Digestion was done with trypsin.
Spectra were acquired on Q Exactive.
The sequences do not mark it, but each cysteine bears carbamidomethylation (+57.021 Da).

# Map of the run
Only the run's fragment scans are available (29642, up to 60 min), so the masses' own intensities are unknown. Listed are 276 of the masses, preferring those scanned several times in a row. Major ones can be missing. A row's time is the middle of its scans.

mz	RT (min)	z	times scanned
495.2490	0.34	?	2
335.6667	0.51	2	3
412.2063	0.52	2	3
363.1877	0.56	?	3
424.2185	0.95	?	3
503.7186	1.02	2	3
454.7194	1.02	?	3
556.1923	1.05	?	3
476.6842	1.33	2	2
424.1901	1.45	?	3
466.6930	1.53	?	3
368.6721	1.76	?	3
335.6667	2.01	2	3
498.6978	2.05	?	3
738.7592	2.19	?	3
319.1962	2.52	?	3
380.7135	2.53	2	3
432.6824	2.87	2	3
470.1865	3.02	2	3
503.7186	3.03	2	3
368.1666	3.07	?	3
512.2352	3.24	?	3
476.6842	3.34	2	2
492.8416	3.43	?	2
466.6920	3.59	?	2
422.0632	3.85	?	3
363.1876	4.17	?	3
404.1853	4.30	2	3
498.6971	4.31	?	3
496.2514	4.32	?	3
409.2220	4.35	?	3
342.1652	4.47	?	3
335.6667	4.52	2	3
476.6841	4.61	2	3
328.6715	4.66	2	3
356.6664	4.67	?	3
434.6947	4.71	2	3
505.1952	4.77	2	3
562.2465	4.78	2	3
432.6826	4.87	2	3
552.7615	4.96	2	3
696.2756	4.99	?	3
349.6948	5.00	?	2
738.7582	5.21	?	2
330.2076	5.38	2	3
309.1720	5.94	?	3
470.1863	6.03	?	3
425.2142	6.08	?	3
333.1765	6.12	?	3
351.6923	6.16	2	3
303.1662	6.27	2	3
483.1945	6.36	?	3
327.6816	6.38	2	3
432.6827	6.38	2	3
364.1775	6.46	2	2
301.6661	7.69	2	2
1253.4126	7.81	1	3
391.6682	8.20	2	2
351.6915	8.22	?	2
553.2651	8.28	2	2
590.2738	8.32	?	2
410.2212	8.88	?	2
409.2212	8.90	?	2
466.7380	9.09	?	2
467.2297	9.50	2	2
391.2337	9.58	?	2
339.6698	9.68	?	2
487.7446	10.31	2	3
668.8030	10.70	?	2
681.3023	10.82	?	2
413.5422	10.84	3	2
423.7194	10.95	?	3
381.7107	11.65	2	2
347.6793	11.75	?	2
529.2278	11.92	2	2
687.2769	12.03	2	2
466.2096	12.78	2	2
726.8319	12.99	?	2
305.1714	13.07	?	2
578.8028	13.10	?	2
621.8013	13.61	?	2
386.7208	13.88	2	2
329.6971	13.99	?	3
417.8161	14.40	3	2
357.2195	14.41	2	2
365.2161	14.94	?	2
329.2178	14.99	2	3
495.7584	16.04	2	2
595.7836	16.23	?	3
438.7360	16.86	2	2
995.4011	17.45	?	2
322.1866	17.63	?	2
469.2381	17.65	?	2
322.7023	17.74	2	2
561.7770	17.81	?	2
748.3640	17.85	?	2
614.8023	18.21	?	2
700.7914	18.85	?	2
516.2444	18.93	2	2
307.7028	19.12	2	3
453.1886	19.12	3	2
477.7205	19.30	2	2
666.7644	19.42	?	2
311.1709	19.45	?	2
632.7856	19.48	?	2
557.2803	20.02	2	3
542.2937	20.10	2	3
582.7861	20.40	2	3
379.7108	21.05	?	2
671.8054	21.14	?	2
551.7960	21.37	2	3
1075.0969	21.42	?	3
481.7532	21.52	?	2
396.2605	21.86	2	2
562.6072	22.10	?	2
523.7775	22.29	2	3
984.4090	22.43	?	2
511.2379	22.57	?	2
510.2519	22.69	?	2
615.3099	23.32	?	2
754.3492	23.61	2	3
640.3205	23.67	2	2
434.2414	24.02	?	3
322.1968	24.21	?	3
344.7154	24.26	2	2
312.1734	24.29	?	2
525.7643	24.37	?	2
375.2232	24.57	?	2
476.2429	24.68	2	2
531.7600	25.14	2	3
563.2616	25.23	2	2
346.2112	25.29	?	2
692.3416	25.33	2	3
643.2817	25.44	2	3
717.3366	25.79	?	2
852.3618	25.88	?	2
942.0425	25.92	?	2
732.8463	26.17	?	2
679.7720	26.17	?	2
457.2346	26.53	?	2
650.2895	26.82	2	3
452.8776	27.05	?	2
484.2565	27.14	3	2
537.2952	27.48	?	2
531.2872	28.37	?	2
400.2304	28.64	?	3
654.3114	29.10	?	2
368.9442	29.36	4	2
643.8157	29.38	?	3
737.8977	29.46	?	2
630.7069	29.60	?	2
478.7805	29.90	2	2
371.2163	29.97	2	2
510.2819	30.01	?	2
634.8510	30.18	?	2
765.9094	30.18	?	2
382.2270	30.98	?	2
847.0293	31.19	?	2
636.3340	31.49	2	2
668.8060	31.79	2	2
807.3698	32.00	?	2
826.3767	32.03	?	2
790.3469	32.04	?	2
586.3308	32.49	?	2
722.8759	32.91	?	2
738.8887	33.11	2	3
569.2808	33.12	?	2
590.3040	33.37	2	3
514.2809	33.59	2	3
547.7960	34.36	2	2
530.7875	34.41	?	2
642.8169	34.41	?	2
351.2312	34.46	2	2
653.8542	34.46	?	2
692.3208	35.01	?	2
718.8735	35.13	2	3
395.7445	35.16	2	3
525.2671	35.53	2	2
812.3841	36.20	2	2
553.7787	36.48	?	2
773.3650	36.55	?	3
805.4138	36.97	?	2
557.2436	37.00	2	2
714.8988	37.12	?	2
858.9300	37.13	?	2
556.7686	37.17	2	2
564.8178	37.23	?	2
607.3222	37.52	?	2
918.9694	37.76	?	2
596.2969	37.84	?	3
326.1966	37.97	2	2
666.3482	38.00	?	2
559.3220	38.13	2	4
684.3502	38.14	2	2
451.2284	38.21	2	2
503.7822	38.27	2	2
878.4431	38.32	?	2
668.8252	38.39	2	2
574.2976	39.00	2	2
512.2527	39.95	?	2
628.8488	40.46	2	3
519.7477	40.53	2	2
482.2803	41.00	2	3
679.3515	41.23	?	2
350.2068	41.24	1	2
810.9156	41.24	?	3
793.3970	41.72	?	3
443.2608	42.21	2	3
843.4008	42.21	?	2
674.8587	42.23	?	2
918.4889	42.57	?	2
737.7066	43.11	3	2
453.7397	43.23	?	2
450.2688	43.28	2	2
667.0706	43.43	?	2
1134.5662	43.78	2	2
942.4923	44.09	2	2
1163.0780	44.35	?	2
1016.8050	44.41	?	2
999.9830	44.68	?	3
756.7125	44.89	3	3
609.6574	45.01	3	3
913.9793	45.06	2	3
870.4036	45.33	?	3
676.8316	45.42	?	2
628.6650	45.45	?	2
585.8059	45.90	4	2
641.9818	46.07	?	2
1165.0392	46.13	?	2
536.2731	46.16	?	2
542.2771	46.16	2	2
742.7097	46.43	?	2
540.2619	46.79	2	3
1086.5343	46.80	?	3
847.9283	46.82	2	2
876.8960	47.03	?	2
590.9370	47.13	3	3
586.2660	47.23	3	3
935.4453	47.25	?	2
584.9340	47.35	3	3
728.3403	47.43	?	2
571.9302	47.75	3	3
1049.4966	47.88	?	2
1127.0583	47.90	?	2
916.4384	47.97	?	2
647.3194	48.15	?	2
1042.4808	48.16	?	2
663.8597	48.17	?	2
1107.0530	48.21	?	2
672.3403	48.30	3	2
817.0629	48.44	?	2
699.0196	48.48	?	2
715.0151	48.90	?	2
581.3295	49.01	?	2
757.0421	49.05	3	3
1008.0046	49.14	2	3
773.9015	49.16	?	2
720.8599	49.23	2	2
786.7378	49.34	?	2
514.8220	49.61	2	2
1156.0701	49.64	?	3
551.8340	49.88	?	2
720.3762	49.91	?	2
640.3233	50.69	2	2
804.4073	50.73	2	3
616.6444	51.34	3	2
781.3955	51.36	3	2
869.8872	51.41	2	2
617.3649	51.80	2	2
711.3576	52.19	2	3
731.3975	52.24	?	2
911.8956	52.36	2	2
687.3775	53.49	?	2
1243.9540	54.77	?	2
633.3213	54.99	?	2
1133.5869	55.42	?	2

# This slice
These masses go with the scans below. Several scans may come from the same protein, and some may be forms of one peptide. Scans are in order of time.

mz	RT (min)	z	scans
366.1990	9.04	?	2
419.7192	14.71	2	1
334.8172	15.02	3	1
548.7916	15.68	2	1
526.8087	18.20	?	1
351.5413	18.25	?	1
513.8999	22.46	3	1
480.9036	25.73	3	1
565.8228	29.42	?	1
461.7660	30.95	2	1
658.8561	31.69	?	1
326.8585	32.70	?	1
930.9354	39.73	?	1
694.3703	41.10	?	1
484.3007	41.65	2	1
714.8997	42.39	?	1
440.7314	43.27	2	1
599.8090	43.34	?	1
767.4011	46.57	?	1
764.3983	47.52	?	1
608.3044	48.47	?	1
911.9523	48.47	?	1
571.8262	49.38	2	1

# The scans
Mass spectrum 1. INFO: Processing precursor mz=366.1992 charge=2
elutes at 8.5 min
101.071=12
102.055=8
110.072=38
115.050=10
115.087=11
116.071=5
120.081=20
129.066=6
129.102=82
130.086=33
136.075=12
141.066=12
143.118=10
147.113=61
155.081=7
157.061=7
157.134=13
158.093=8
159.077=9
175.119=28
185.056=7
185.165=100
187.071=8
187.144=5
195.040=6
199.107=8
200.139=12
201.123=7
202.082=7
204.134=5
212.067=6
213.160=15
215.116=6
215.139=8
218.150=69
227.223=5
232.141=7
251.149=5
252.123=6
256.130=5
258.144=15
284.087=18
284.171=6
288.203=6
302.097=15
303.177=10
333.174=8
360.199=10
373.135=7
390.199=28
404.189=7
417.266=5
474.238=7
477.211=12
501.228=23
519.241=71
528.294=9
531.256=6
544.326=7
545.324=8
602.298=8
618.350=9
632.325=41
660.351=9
Proposed peptide: VIEGDAK
Reliability: secure
Also possible: none
Assigned peaks: {"147.113": "y1 +K", "218.150": "y2 +A", "333.174": "y3 +D", "390.199": "y4 +G", "519.241": "y5 +E", "632.325": "y6 +I", "213.160": "b2 +VI", "129.102": "y1-H2O", "130.086": "y1-NH3", "200.139": "y2-H2O", "201.123": "y2-NH3", "501.228": "y5-H2O", "185.165": "a2", "159.077": "internal EG-CO", "187.071": "internal EG", "284.087": "internal EGD-H2O", "302.097": "internal EGD", "373.135": "internal EGDA", "102.055": "E immonium"}

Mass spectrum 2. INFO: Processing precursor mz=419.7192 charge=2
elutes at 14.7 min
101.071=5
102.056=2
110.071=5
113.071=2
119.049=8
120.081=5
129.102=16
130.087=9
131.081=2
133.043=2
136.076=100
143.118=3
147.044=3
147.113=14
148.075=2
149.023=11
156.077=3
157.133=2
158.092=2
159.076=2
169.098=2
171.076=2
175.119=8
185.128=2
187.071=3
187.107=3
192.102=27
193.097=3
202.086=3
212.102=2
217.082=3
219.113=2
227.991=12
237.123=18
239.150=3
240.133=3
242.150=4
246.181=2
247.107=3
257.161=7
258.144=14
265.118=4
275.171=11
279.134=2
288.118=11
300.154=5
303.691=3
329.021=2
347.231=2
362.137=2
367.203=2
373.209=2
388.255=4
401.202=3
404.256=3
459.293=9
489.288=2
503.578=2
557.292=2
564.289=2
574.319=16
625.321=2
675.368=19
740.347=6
Proposed peptide: YTDALQK
Reliability: secure
Also possible: none
Assigned peaks: {"147.113": "y1 +K", "275.171": "y2 +Q", "388.255": "y3 +L", "459.293": "y4 +A", "574.319": "y5 +D", "675.368": "y6 +T", "265.118": "b2 +YT", "129.102": "y1-H2O", "130.087": "y1-NH3", "257.161": "y2-H2O", "258.144": "y2-NH3", "557.292": "y5-NH3", "247.107": "b2-H2O", "362.137": "b3-H2O", "237.123": "a2", "157.133": "internal AL-CO", "159.076": "internal DA-CO", "185.128": "internal AL", "187.071": "internal DA", "217.082": "internal TD", "242.150": "internal LQ", "288.118": "internal TDA", "300.154": "internal DAL", "401.202": "internal TDAL", "101.071": "Q immonium", "136.076": "Y immonium"}

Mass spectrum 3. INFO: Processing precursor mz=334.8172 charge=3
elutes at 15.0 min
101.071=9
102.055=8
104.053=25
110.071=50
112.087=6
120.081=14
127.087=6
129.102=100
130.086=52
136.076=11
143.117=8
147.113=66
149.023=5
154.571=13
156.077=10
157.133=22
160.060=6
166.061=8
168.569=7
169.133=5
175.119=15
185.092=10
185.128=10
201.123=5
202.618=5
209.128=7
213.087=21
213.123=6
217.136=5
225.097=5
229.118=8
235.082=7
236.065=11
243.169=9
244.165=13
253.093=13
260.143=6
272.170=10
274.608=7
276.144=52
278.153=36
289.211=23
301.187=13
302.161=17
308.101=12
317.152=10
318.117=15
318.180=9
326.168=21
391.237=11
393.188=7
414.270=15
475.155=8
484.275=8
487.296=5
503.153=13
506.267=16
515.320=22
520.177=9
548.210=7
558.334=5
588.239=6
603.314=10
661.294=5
Proposed peptide: M[Oxidation]DHPDLMK
Reliability: secure
Also possible: none
Assigned peaks: {"147.113": "y1 +K", "278.153": "y2 +M", "391.237": "y3 +L", "506.267": "y4 +D", "603.314": "y5 +P", "302.161": "y5++", "129.102": "y1-H2O", "130.086": "y1-NH3", "260.143": "y2-H2O", "548.210": "b5-CH4SO", "661.294": "b6-CH4SO", "326.168": "internal PDL", "104.053": "M immonium", "110.071": "H immonium"}

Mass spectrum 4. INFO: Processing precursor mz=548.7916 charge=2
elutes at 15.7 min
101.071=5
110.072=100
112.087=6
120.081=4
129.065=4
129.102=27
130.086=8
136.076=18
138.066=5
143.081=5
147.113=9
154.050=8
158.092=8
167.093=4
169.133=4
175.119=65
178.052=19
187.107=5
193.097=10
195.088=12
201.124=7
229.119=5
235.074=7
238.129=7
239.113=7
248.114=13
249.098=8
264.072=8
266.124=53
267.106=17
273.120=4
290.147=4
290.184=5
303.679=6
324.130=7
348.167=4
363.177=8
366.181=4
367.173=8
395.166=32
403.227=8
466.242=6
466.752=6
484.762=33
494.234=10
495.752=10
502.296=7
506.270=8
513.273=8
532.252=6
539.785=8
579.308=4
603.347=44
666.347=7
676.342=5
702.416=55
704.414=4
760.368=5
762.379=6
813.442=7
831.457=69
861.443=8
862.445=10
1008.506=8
Proposed peptide: AGHEVTVIDR
Reliability: secure
Also possible: none
Assigned peaks: {"175.119": "y1 +R", "290.147": "y2 +D", "403.227": "y3 +I", "502.296": "y4 +V", "603.347": "y5 +T", "702.416": "y6 +V", "831.457": "y7 +E", "484.762": "y8++ +H", "513.273": "y9++ +G", "129.065": "b2 +AG", "266.124": "b3 +H", "395.166": "b4 +E", "494.234": "b5 +V", "158.092": "y1-NH3", "273.120": "y2-NH3", "813.442": "y7-H2O", "1008.506": "y9-NH3", "248.114": "b3-H2O", "676.342": "b7-H2O", "101.071": "a2", "238.129": "a3", "367.173": "a4", "466.242": "a5", "539.785": "precursor-H2O++", "167.093": "internal GH-CO", "195.088": "internal GH", "201.124": "internal VT", "229.119": "internal EV", "239.113": "internal HE-CO", "249.098": "internal HE-H2O", "267.106": "internal HE", "324.130": "internal GHE", "110.072": "H immonium", "112.087": "R-NH3 immonium"}

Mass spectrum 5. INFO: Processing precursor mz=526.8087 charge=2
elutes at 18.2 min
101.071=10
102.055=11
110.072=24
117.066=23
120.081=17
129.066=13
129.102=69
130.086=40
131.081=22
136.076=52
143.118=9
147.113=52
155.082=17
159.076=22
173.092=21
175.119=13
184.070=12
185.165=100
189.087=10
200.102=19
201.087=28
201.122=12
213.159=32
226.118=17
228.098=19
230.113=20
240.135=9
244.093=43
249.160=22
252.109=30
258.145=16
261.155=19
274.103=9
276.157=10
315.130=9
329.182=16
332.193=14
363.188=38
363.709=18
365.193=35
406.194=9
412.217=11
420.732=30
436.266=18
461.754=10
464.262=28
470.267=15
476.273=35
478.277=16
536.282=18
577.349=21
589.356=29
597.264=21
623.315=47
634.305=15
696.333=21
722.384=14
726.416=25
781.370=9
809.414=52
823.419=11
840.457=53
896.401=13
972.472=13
Proposed peptide: LVNHIISEK
Reliability: secure
Also possible: none
Assigned peaks: {"147.113": "y1 +K", "276.157": "y2 +E", "363.188": "y3 +S", "476.273": "y4 +I", "589.356": "y5 +I", "726.416": "y6 +H", "363.709": "y6++", "840.457": "y7 +N", "420.732": "y7++", "470.267": "y8++ +V", "213.159": "b2 +LV", "464.262": "b4 +NH", "577.349": "b5 +I", "129.102": "y1-H2O", "130.086": "y1-NH3", "258.145": "y2-H2O", "412.217": "y7-NH3++", "461.754": "y8-NH3++", "185.165": "a2", "436.266": "a4", "365.193": "internal NHI", "478.277": "internal NHII", "102.055": "E immonium", "110.072": "H immonium"}

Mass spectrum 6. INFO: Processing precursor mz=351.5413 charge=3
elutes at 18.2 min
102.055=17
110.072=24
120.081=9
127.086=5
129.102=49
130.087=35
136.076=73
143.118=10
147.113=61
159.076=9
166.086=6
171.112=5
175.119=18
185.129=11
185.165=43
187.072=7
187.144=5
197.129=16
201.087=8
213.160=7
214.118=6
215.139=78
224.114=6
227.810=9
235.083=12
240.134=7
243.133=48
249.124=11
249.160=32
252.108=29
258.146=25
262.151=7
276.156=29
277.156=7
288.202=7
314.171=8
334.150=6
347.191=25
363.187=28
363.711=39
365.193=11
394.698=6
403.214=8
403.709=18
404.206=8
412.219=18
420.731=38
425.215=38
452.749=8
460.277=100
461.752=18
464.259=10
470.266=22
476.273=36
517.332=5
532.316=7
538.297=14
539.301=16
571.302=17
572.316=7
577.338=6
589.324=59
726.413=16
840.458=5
Same neutral mass as scan 5, in a different charge state and at about the same time. Shared peaks include that scan's y2, y3, y4, y6, y6++, y7, y7++ and y8++.
Proposed peptide: LVNHIISEK
Reliability: secure
Also possible: none
Assigned peaks: {"147.113": "y1 +K", "276.156": "y2 +E", "363.187": "y3 +S", "476.273": "y4 +I", "726.413": "y6 +HI", "363.711": "y6++", "840.458": "y7 +N", "420.731": "y7++", "470.266": "y8++ +V", "213.160": "b2 +LV", "464.259": "b4 +NH", "577.338": "b5 +I", "129.102": "y1-H2O", "130.087": "y1-NH3", "258.146": "y2-H2O", "412.219": "y7-NH3++", "461.752": "y8-NH3++", "185.165": "a2", "365.193": "internal NHI", "102.055": "E immonium", "110.072": "H immonium"}

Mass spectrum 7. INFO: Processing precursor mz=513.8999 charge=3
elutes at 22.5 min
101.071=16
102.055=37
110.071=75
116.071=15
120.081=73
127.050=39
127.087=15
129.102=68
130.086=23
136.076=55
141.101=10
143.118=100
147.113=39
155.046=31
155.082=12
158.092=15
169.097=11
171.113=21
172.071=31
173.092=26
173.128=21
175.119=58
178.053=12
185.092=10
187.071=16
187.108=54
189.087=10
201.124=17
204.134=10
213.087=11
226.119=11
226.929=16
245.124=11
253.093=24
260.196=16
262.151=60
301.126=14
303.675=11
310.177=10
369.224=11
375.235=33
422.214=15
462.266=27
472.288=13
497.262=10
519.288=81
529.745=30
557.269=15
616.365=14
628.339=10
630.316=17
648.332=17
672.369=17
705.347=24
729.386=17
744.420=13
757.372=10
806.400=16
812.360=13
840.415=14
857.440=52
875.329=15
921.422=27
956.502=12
Proposed peptide: GNFYHDTGEGSISR
Reliability: secure
Also possible: none
Assigned peaks: {"175.119": "y1 +R", "262.151": "y2 +S", "375.235": "y3 +I", "462.266": "y4 +S", "519.288": "y5 +G", "648.332": "y6 +E", "705.347": "y7 +G", "806.400": "y8 +T", "921.422": "y9 +D", "529.745": "y10++ +H", "172.071": "b2 +GN", "158.092": "y1-NH3", "245.124": "y2-NH3", "630.316": "y6-H2O", "155.046": "b2-NH3", "301.126": "b3-H2O", "875.329": "b8-NH3", "173.128": "internal SI-CO", "187.071": "internal GE", "201.124": "internal SI", "253.093": "internal HD", "102.055": "E immonium", "110.071": "H immonium", "120.081": "F immonium", "136.076": "Y immonium"}

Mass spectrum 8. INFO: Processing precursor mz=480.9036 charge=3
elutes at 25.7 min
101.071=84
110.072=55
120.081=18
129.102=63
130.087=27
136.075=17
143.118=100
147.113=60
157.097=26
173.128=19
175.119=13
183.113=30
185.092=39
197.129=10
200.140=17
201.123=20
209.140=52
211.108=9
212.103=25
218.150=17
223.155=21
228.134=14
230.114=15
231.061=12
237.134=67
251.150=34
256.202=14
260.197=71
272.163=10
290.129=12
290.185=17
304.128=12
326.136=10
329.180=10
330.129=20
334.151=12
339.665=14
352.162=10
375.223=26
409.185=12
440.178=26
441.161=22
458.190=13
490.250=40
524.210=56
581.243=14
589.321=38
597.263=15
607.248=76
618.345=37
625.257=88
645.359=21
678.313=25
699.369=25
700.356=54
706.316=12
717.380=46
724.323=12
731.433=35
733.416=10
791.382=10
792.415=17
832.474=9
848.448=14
Proposed peptide: HVDGDTVQVDDLK
Reliability: secure
Also possible: none
Assigned peaks: {"147.113": "y1 +K", "260.197": "y2 +L", "375.223": "y3 +D", "490.250": "y4 +D", "589.321": "y5 +V", "717.380": "y6 +Q", "237.134": "b2 +HV", "352.162": "b3 +D", "409.185": "b4 +G", "524.210": "b5 +D", "625.257": "b6 +T", "724.323": "b7 +V", "129.102": "y1-H2O", "130.087": "y1-NH3", "699.369": "y6-H2O", "700.356": "y6-NH3", "334.151": "b3-H2O", "607.248": "b6-H2O", "304.128": "b6-H2O++", "706.316": "b7-H2O", "209.140": "a2", "597.263": "a6", "173.128": "internal TV-CO", "183.113": "internal TV-H2O", "200.140": "internal VQ-CO", "201.123": "internal TV", "228.134": "internal VQ", "231.061": "internal DD", "329.180": "internal TVQ", "330.129": "internal VDD", "458.190": "internal QVDD", "101.071": "Q immonium", "110.072": "H immonium"}

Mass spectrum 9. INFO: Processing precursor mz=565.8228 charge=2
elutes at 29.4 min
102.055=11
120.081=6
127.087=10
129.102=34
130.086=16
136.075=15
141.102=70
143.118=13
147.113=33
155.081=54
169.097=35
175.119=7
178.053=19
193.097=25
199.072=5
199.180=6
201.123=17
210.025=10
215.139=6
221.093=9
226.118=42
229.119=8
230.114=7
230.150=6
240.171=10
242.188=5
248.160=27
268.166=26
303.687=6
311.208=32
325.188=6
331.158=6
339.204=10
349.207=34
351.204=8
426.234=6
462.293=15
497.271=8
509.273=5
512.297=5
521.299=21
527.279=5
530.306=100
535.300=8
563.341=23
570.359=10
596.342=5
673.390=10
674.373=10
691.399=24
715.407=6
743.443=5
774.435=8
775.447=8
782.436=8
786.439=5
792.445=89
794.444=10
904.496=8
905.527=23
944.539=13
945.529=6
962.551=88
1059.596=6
Proposed peptide: APGLTQTLTTK
Reliability: secure
Also possible: none
Assigned peaks: {"147.113": "y1 +K", "248.160": "y2 +T", "349.207": "y3 +T", "462.293": "y4 +L", "563.341": "y5 +T", "691.399": "y6 +Q", "792.445": "y7 +T", "905.527": "y8 +L", "962.551": "y9 +G", "1059.596": "y10 +P", "530.306": "y10++", "169.097": "b2 +AP", "226.118": "b3 +G", "339.204": "b4 +L", "782.436": "b8", "129.102": "y1-H2O", "130.086": "y1-NH3", "230.150": "y2-H2O", "673.390": "y6-H2O", "674.373": "y6-NH3", "774.435": "y7-H2O", "944.539": "y9-H2O", "945.529": "y9-NH3", "521.299": "y10-H2O++", "141.102": "a2", "311.208": "a4", "127.087": "internal PG-CO", "155.081": "internal PG", "215.139": "internal LT", "230.114": "internal TQ", "268.166": "internal PGL", "331.158": "internal TQT", "497.271": "internal PGLTQ"}

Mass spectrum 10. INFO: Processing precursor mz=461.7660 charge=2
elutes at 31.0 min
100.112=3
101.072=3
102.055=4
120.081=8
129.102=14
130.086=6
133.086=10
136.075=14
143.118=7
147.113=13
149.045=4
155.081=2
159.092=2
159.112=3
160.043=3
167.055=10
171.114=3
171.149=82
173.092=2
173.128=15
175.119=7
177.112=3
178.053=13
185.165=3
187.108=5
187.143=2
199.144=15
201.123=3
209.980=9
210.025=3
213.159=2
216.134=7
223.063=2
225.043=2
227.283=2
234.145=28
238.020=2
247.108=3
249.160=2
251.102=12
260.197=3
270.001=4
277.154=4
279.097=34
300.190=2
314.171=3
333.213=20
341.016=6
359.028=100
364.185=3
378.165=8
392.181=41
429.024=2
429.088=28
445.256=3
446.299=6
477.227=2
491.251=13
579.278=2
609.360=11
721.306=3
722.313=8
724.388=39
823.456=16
Proposed peptide: VVDYLVSK
Reliability: secure
Also possible: none
Assigned peaks: {"147.113": "y1 +K", "234.145": "y2 +S", "333.213": "y3 +V", "446.299": "y4 +L", "609.360": "y5 +Y", "724.388": "y6 +D", "823.456": "y7 +V", "199.144": "b2 +VV", "314.171": "b3 +D", "129.102": "y1-H2O", "130.086": "y1-NH3", "216.134": "y2-H2O", "171.149": "a2", "300.190": "internal LVS", "378.165": "internal VDY", "392.181": "internal DYL", "491.251": "internal VDYL", "136.075": "Y immonium"}

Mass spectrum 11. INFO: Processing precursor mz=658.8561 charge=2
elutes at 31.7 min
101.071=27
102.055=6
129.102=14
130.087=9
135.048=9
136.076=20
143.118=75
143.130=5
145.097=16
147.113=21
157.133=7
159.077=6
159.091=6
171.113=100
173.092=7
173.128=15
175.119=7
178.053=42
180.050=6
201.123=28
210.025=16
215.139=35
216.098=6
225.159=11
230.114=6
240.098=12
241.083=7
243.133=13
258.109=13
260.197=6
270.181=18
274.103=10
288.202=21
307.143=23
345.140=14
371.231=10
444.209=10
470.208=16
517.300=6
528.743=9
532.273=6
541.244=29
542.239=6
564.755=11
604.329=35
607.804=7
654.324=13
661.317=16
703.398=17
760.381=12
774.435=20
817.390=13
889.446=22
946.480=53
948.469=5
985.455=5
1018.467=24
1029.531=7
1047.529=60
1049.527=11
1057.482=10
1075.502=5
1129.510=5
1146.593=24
Proposed peptide: AVVTGDAVSQELK
Reliability: secure
Also possible: none
Assigned peaks: {"147.113": "y1 +K", "260.197": "y2 +L", "517.300": "y4 +QE", "604.329": "y5 +S", "703.398": "y6 +V", "774.435": "y7 +A", "946.480": "y9 +GD", "1047.529": "y10 +T", "1146.593": "y11 +V", "171.113": "b2 +AV", "270.181": "b3 +V", "371.231": "b4 +T", "129.102": "y1-H2O", "130.087": "y1-NH3", "1029.531": "y10-H2O", "143.118": "a2", "159.077": "internal TG", "173.128": "internal VT-CO", "201.123": "internal VT", "215.139": "internal EL-CO", "216.098": "internal SQ", "230.114": "internal QE-CO", "240.098": "internal QE-H2O", "243.133": "internal EL", "258.109": "internal QE", "274.103": "internal TGD", "345.140": "internal SQE", "444.209": "internal VSQE", "101.071": "Q immonium", "102.055": "E immonium"}

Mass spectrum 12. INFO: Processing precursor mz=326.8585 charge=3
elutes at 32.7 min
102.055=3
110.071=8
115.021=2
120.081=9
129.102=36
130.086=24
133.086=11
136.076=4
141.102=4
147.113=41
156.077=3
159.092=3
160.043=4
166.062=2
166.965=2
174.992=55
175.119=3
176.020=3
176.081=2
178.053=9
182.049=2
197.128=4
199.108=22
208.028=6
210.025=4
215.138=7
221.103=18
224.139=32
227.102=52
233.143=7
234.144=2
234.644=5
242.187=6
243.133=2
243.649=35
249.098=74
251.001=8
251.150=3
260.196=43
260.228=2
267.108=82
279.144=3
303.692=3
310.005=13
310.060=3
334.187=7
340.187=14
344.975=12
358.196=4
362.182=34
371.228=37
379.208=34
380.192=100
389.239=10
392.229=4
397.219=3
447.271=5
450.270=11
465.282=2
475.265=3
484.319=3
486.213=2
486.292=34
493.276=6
Proposed peptide: EHLIPELK
Reliability: secure
Also possible: none
Assigned peaks: {"147.113": "y1 +K", "260.196": "y2 +L", "389.239": "y3 +E", "486.292": "y4 +P", "243.649": "y4++", "267.108": "b2 +EH", "380.192": "b3 +L", "493.276": "b4 +I", "129.102": "y1-H2O", "130.086": "y1-NH3", "242.187": "y2-H2O", "371.228": "y3-H2O", "234.644": "y4-H2O++", "249.098": "b2-H2O", "362.182": "b3-H2O", "475.265": "b4-H2O", "102.055": "a1", "465.282": "a4", "199.108": "internal PE-CO", "215.138": "internal EL-CO", "227.102": "internal PE", "243.133": "internal EL", "251.150": "internal HL", "340.187": "internal IPE", "110.071": "H immonium"}

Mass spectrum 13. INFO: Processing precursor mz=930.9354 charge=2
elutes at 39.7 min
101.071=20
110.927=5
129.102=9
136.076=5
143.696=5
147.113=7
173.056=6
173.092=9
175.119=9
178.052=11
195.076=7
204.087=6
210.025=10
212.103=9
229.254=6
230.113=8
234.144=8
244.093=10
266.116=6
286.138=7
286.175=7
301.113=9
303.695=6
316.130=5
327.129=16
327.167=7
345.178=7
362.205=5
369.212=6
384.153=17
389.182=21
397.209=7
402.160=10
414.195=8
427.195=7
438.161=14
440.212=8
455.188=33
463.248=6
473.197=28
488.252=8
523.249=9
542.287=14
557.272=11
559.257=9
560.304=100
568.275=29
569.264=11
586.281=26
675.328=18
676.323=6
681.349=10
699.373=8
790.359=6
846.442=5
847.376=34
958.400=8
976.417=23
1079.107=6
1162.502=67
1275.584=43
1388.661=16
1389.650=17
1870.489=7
Proposed peptide: GDQTAIIWEGDDPTQSK
Reliability: secure
Also possible: none
Assigned peaks: {"147.113": "y1 +K", "234.144": "y2 +S", "362.205": "y3 +Q", "463.248": "y4 +T", "560.304": "y5 +P", "675.328": "y6 +D", "790.359": "y7 +D", "847.376": "y8 +G", "976.417": "y9 +E", "1162.502": "y10 +W", "1275.584": "y11 +I", "1388.661": "y12 +I", "173.056": "b2 +GD", "301.113": "b3 +Q", "402.160": "b4 +T", "473.197": "b5 +A", "586.281": "b6 +I", "699.373": "b7 +I", "129.102": "y1-H2O", "345.178": "y3-NH3", "542.287": "y5-H2O", "958.400": "y9-H2O", "384.153": "b4-H2O", "455.188": "b5-H2O", "568.275": "b6-H2O", "569.264": "b6-NH3", "681.349": "b7-H2O", "173.092": "internal TA", "212.103": "internal QT-H2O", "230.113": "internal QT", "244.093": "internal DQ", "286.175": "internal TAI", "316.130": "internal WE", "327.167": "internal PTQ", "414.195": "internal PTQS", "101.071": "Q immonium"}

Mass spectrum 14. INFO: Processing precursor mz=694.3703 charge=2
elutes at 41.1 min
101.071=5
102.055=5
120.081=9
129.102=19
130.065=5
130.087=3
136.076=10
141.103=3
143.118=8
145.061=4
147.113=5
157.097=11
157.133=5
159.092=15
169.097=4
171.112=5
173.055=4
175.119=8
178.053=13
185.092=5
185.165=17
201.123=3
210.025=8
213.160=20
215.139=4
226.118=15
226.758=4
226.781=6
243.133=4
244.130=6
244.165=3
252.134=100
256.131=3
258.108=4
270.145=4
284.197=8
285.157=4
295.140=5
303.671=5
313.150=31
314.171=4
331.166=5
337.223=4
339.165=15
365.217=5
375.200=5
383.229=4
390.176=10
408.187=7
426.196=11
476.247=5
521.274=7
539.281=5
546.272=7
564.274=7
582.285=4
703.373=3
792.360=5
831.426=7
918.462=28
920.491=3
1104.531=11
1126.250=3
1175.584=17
Proposed peptide: VLAWSQNLTAER
Reliability: secure
Also possible: none
Assigned peaks: {"175.119": "y1 +R", "375.200": "y3 +AE", "476.247": "y4 +T", "703.373": "y6 +NL", "831.426": "y7 +Q", "918.462": "y8 +S", "1104.531": "y9 +W", "1175.584": "y10 +A", "213.160": "b2 +VL", "284.197": "b3 +A", "185.165": "a2", "101.071": "Q immonium", "102.055": "E immonium", "159.092": "W immonium"}

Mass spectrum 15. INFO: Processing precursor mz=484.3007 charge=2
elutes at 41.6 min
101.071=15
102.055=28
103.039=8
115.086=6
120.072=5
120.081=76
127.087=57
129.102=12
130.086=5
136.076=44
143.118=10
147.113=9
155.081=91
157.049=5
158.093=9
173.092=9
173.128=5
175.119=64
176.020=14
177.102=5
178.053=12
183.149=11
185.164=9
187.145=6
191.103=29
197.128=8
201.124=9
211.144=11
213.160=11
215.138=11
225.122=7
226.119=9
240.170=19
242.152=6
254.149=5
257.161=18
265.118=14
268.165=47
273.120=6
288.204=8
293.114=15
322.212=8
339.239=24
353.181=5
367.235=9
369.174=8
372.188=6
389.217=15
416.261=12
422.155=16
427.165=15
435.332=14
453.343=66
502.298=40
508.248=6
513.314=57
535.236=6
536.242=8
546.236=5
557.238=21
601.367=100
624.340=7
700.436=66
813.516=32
Proposed peptide: GPLVVLVDR
Reliability: secure
Also possible: none
Assigned peaks: {"175.119": "y1 +R", "389.217": "y3 +VD", "502.298": "y4 +L", "601.367": "y5 +V", "700.436": "y6 +V", "813.516": "y7 +L", "155.081": "b2 +GP", "268.165": "b3 +L", "367.235": "b4 +V", "158.093": "y1-NH3", "273.120": "y2-NH3", "372.188": "y3-NH3", "127.087": "a2", "240.170": "a3", "339.239": "a4", "183.149": "internal PL-CO", "185.164": "internal LV-CO", "211.144": "internal PL", "213.160": "internal LV"}

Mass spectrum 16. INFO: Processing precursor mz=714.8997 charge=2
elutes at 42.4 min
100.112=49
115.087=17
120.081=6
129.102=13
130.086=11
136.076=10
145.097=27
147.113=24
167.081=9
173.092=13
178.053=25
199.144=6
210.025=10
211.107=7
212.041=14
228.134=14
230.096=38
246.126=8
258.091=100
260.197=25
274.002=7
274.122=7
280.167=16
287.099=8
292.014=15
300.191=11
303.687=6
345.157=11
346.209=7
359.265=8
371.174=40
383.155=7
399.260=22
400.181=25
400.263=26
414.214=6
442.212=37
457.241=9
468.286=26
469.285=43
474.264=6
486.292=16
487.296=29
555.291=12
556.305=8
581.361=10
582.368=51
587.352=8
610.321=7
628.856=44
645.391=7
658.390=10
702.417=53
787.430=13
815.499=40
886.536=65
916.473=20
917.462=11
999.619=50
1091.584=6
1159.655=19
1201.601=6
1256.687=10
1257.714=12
Proposed peptide: TAPCLALGNTAVLK
Reliability: secure
Also possible: none
Assigned peaks: {"147.113": "y1 +K", "260.197": "y2 +L", "359.265": "y3 +V", "645.391": "y6 +NTA", "702.417": "y7 +G", "815.499": "y8 +L", "886.536": "y9 +A", "999.619": "y10 +L", "1159.655": "y11 +C", "628.856": "y12++ +P", "173.092": "b2 +TA", "129.102": "y1-H2O", "130.086": "y1-NH3", "145.097": "a2", "345.157": "internal CLA", "371.174": "internal PCL", "442.212": "internal APCL"}

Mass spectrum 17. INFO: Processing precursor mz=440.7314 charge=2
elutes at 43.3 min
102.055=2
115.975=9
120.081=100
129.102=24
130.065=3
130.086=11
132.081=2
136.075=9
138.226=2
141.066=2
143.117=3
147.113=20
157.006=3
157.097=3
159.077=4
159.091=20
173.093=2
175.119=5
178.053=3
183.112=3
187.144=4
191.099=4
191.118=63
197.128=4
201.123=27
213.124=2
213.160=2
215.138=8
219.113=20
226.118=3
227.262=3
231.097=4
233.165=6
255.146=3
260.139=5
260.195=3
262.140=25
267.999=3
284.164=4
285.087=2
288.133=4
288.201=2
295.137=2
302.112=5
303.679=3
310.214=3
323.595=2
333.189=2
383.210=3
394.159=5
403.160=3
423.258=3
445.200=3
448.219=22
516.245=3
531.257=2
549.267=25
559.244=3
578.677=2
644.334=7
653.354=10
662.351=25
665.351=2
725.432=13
Proposed peptide: AFLTWDK
Reliability: probable
Also possible: none
Assigned peaks: {"147.113": "y1 +K", "262.140": "y2 +D", "448.219": "y3 +W", "549.267": "y4 +T", "662.351": "y5 +L", "219.113": "b2 +AF", "129.102": "y1-H2O", "130.086": "y1-NH3", "531.257": "y4-H2O", "644.334": "y5-H2O", "191.118": "a2", "187.144": "internal LT-CO", "197.128": "internal LT-H2O", "215.138": "internal LT", "260.139": "internal TW-CO", "288.133": "internal TW", "302.112": "internal WD", "403.160": "internal TWD", "516.245": "internal LTWD", "120.081": "F immonium", "159.091": "W immonium"}

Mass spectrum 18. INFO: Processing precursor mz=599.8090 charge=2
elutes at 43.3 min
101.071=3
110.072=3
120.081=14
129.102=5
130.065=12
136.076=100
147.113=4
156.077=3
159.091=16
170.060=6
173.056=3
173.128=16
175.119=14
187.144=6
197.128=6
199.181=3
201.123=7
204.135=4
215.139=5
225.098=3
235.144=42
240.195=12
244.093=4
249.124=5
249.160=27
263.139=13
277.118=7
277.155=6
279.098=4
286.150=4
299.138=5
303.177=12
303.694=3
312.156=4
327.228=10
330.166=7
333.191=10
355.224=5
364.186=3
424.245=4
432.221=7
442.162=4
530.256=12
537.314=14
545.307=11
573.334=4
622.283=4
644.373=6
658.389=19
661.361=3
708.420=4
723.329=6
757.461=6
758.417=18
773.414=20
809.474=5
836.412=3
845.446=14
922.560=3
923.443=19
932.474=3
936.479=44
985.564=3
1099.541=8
Proposed peptide: VYYDLLEQR
Reliability: secure
Also possible: none
Assigned peaks: {"175.119": "y1 +R", "303.177": "y2 +Q", "432.221": "y3 +E", "545.307": "y4 +L", "658.389": "y5 +L", "773.414": "y6 +D", "936.479": "y7 +Y", "1099.541": "y8 +Y", "263.139": "b2 +VY", "286.150": "y2-NH3", "235.144": "a2", "279.098": "internal YD", "442.162": "internal YYD", "101.071": "Q immonium", "136.076": "Y immonium"}

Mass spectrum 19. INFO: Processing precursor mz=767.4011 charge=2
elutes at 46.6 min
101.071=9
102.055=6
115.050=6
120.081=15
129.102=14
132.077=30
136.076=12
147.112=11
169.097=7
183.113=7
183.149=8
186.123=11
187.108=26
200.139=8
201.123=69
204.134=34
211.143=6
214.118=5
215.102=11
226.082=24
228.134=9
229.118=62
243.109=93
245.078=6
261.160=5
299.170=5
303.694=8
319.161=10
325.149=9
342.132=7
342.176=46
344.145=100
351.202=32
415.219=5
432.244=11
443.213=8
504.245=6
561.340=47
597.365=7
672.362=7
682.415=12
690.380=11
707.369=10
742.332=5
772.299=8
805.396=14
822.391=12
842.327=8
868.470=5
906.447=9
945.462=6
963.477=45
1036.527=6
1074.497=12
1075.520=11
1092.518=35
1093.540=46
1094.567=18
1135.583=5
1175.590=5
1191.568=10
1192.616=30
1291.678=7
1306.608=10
Proposed peptide: NQVVGTIDFQLDGK
Reliability: secure
Also possible: none
Assigned peaks: {"147.112": "y1 +K", "204.134": "y2 +G", "319.161": "y3 +D", "432.244": "y4 +L", "707.369": "y6 +FQ", "822.391": "y7 +D", "1036.527": "y9 +TI", "1093.540": "y10 +G", "1192.616": "y11 +V", "1291.678": "y12 +V", "243.109": "b2 +NQ", "342.176": "b3 +V", "129.102": "y1-H2O", "186.123": "y2-H2O", "187.108": "y2-NH3", "415.219": "y4-NH3", "1175.590": "y11-NH3", "226.082": "b2-NH3", "325.149": "b3-NH3", "504.245": "internal IDFQ", "101.071": "Q immonium", "120.081": "F immonium"}
Probable co-eluting peptide: DLDVEGTDEPIFGK (2+), giving b2 229.118, b3 344.145, y3 351.202, b4 443.213, y5 561.340, y6 690.380, y9 963.477, y10 1092.518, y12 1306.608

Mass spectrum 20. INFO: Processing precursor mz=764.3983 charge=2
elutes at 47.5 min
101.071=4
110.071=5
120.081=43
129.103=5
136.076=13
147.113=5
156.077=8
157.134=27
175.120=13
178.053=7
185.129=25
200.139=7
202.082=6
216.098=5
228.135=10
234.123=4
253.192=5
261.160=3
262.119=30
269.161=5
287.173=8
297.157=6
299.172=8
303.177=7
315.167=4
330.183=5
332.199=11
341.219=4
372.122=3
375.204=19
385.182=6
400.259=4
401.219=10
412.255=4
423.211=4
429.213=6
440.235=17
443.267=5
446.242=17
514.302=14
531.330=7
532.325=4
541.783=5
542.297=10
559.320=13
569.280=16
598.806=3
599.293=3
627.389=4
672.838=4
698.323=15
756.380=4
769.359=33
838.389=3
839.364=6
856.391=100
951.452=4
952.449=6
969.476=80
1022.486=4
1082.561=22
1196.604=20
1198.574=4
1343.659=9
Proposed peptide: ALFNLLSAEEHQR
Reliability: secure
Also possible: none
Assigned peaks: {"175.120": "y1 +R", "303.177": "y2 +Q", "440.235": "y3 +H", "569.280": "y4 +E", "698.323": "y5 +E", "769.359": "y6 +A", "385.182": "y6++", "856.391": "y7 +S", "969.476": "y8 +L", "1082.561": "y9 +L", "541.783": "y9++", "1196.604": "y10 +N", "598.806": "y10++", "1343.659": "y11 +F", "185.129": "b2 +AL", "332.199": "b3 +F", "446.242": "b4 +N", "559.320": "b5 +L", "423.211": "y3-NH3", "838.389": "y7-H2O", "839.364": "y7-NH3", "952.449": "y8-NH3", "429.213": "b4-NH3", "542.297": "b5-NH3", "157.134": "a2", "531.330": "a5", "200.139": "internal NL-CO", "228.135": "internal NL", "234.123": "internal FN-CO", "261.160": "internal LF", "262.119": "internal FN", "341.219": "internal NLL", "375.204": "internal LFN", "101.071": "Q immonium", "110.071": "H immonium", "120.081": "F immonium"}

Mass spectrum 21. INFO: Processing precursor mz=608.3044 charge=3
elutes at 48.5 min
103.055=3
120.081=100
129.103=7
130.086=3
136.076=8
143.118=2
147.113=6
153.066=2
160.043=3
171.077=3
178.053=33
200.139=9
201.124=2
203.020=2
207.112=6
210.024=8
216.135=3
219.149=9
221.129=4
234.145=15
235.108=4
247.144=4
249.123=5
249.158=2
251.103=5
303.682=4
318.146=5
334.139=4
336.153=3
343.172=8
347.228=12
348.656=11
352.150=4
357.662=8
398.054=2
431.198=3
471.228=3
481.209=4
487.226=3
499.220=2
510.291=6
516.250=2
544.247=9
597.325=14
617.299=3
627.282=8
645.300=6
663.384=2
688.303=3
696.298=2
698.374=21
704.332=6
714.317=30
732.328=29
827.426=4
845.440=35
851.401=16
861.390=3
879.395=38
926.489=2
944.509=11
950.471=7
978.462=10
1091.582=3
Proposed peptide: RADGSGTSFVFTSYLSK
Reliability: secure
Also possible: none
Assigned peaks: {"147.113": "y1 +K", "234.145": "y2 +S", "347.228": "y3 +L", "510.291": "y4 +Y", "597.325": "y5 +S", "698.374": "y6 +T", "845.440": "y7 +F", "944.509": "y8 +V", "1091.582": "y9 +F", "343.172": "b3 +RAD", "487.226": "b5 +GS", "544.247": "b6 +G", "645.300": "b7 +T", "732.328": "b8 +S", "879.395": "b9 +F", "978.462": "b10 +V", "129.103": "y1-H2O", "130.086": "y1-NH3", "216.135": "y2-H2O", "827.426": "y7-H2O", "235.108": "b5-H2O++", "627.282": "b7-H2O", "714.317": "b8-H2O", "357.662": "b8-H2O++", "861.390": "b9-H2O", "431.198": "b9-H2O++", "516.250": "a6", "617.299": "a7", "704.332": "a8", "851.401": "a9", "950.471": "a10", "201.124": "internal LS", "219.149": "internal FV-CO", "221.129": "internal FT-CO", "247.144": "internal FV", "249.123": "internal FT", "251.103": "internal SY", "318.146": "internal TSF-H2O", "334.139": "internal TSY-H2O", "336.153": "internal TSF", "352.150": "internal TSY", "499.220": "internal FTSY", "120.081": "F immonium", "136.076": "Y immonium"}

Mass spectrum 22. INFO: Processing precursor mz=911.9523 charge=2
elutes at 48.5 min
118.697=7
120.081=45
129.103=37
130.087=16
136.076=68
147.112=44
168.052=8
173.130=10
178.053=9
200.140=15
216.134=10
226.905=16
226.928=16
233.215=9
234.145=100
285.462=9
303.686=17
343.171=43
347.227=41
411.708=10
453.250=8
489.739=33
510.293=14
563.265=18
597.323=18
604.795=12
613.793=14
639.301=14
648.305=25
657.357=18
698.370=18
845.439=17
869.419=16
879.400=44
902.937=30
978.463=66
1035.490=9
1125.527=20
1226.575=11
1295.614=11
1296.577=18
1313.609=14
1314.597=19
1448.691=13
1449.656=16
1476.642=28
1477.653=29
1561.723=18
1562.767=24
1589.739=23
Same neutral mass as scan 21, in a different charge state and at about the same time. Shared peaks include that scan's b10, y1, y2, y3, y4, y5, y6 and y7.
Proposed peptide: RADGSGTSFVFTSYLSK
Reliability: secure
Also possible: none
Assigned peaks: {"147.112": "y1 +K", "234.145": "y2 +S", "347.227": "y3 +L", "510.293": "y4 +Y", "597.323": "y5 +S", "698.370": "y6 +T", "845.439": "y7 +F", "343.171": "b3 +RAD", "879.400": "b9", "978.463": "b10 +V", "489.739": "b10++", "1125.527": "b11 +F", "563.265": "b11++", "1226.575": "b12 +T", "613.793": "b12++", "1313.609": "b13 +S", "1589.739": "b15 +YL", "129.103": "y1-H2O", "130.087": "y1-NH3", "216.134": "y2-H2O", "1296.577": "b13-NH3", "648.305": "b13-H2O++", "902.937": "precursor-H2O++", "120.081": "F immonium", "136.076": "Y immonium"}

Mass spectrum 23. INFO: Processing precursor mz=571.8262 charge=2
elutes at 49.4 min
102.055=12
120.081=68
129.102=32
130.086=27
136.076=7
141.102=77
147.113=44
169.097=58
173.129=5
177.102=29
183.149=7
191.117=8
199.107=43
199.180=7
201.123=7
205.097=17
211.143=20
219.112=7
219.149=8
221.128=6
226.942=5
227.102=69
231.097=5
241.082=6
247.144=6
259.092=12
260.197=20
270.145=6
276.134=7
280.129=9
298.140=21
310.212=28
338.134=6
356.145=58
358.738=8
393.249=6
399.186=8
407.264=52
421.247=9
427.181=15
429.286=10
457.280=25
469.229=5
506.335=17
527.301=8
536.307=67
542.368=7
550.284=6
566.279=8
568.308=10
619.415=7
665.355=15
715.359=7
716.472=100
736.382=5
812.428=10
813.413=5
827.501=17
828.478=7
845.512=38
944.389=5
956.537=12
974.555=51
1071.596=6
Proposed peptide: APEEPLVFLK
Reliability: secure
Also possible: none
Assigned peaks: {"147.113": "y1 +K", "260.197": "y2 +L", "407.264": "y3 +F", "506.335": "y4 +V", "619.415": "y5 +L", "310.212": "y5++", "716.472": "y6 +P", "358.738": "y6++", "845.512": "y7 +E", "974.555": "y8 +E", "536.307": "y9++ +P", "169.097": "b2 +AP", "298.140": "b3 +E", "427.181": "b4 +E", "736.382": "b7 +PLV", "129.102": "y1-H2O", "130.086": "y1-NH3", "827.501": "y7-H2O", "828.478": "y7-NH3", "956.537": "y8-H2O", "527.301": "y9-H2O++", "280.129": "b3-H2O", "141.102": "a2", "270.145": "a3", "399.186": "a4", "183.149": "internal PL-CO", "199.107": "internal PE-CO", "211.143": "internal PL", "219.149": "internal VF-CO", "227.102": "internal PE", "231.097": "internal EE-CO", "241.082": "internal EE-H2O", "247.144": "internal VF", "259.092": "internal EE", "338.134": "internal PEE-H2O", "356.145": "internal PEE", "457.280": "internal PLVF", "469.229": "internal EEPL", "566.279": "internal PEEPL", "102.055": "E immonium", "120.081": "F immonium"}

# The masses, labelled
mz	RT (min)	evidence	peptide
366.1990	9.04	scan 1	VIEGDAK
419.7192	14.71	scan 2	YTDALQK
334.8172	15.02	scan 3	M[Oxidation]DHPDLMK
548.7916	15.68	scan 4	AGHEVTVIDR
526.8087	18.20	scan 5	LVNHIISEK
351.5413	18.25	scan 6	LVNHIISEK
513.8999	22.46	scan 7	GNFYHDTGEGSISR
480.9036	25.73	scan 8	HVDGDTVQVDDLK
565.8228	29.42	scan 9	APGLTQTLTTK
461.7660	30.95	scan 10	VVDYLVSK
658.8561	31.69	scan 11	AVVTGDAVSQELK
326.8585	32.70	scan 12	EHLIPELK
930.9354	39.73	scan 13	GDQTAIIWEGDDPTQSK
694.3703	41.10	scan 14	VLAWSQNLTAER
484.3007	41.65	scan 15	GPLVVLVDR
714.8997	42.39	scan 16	TAPCLALGNTAVLK
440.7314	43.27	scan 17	AFLTWDK
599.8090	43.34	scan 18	VYYDLLEQR
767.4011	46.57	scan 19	NQVVGTIDFQLDGK
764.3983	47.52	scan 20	ALFNLLSAEEHQR
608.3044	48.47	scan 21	RADGSGTSFVFTSYLSK
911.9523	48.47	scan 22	RADGSGTSFVFTSYLSK
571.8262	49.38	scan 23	APEEPLVFLK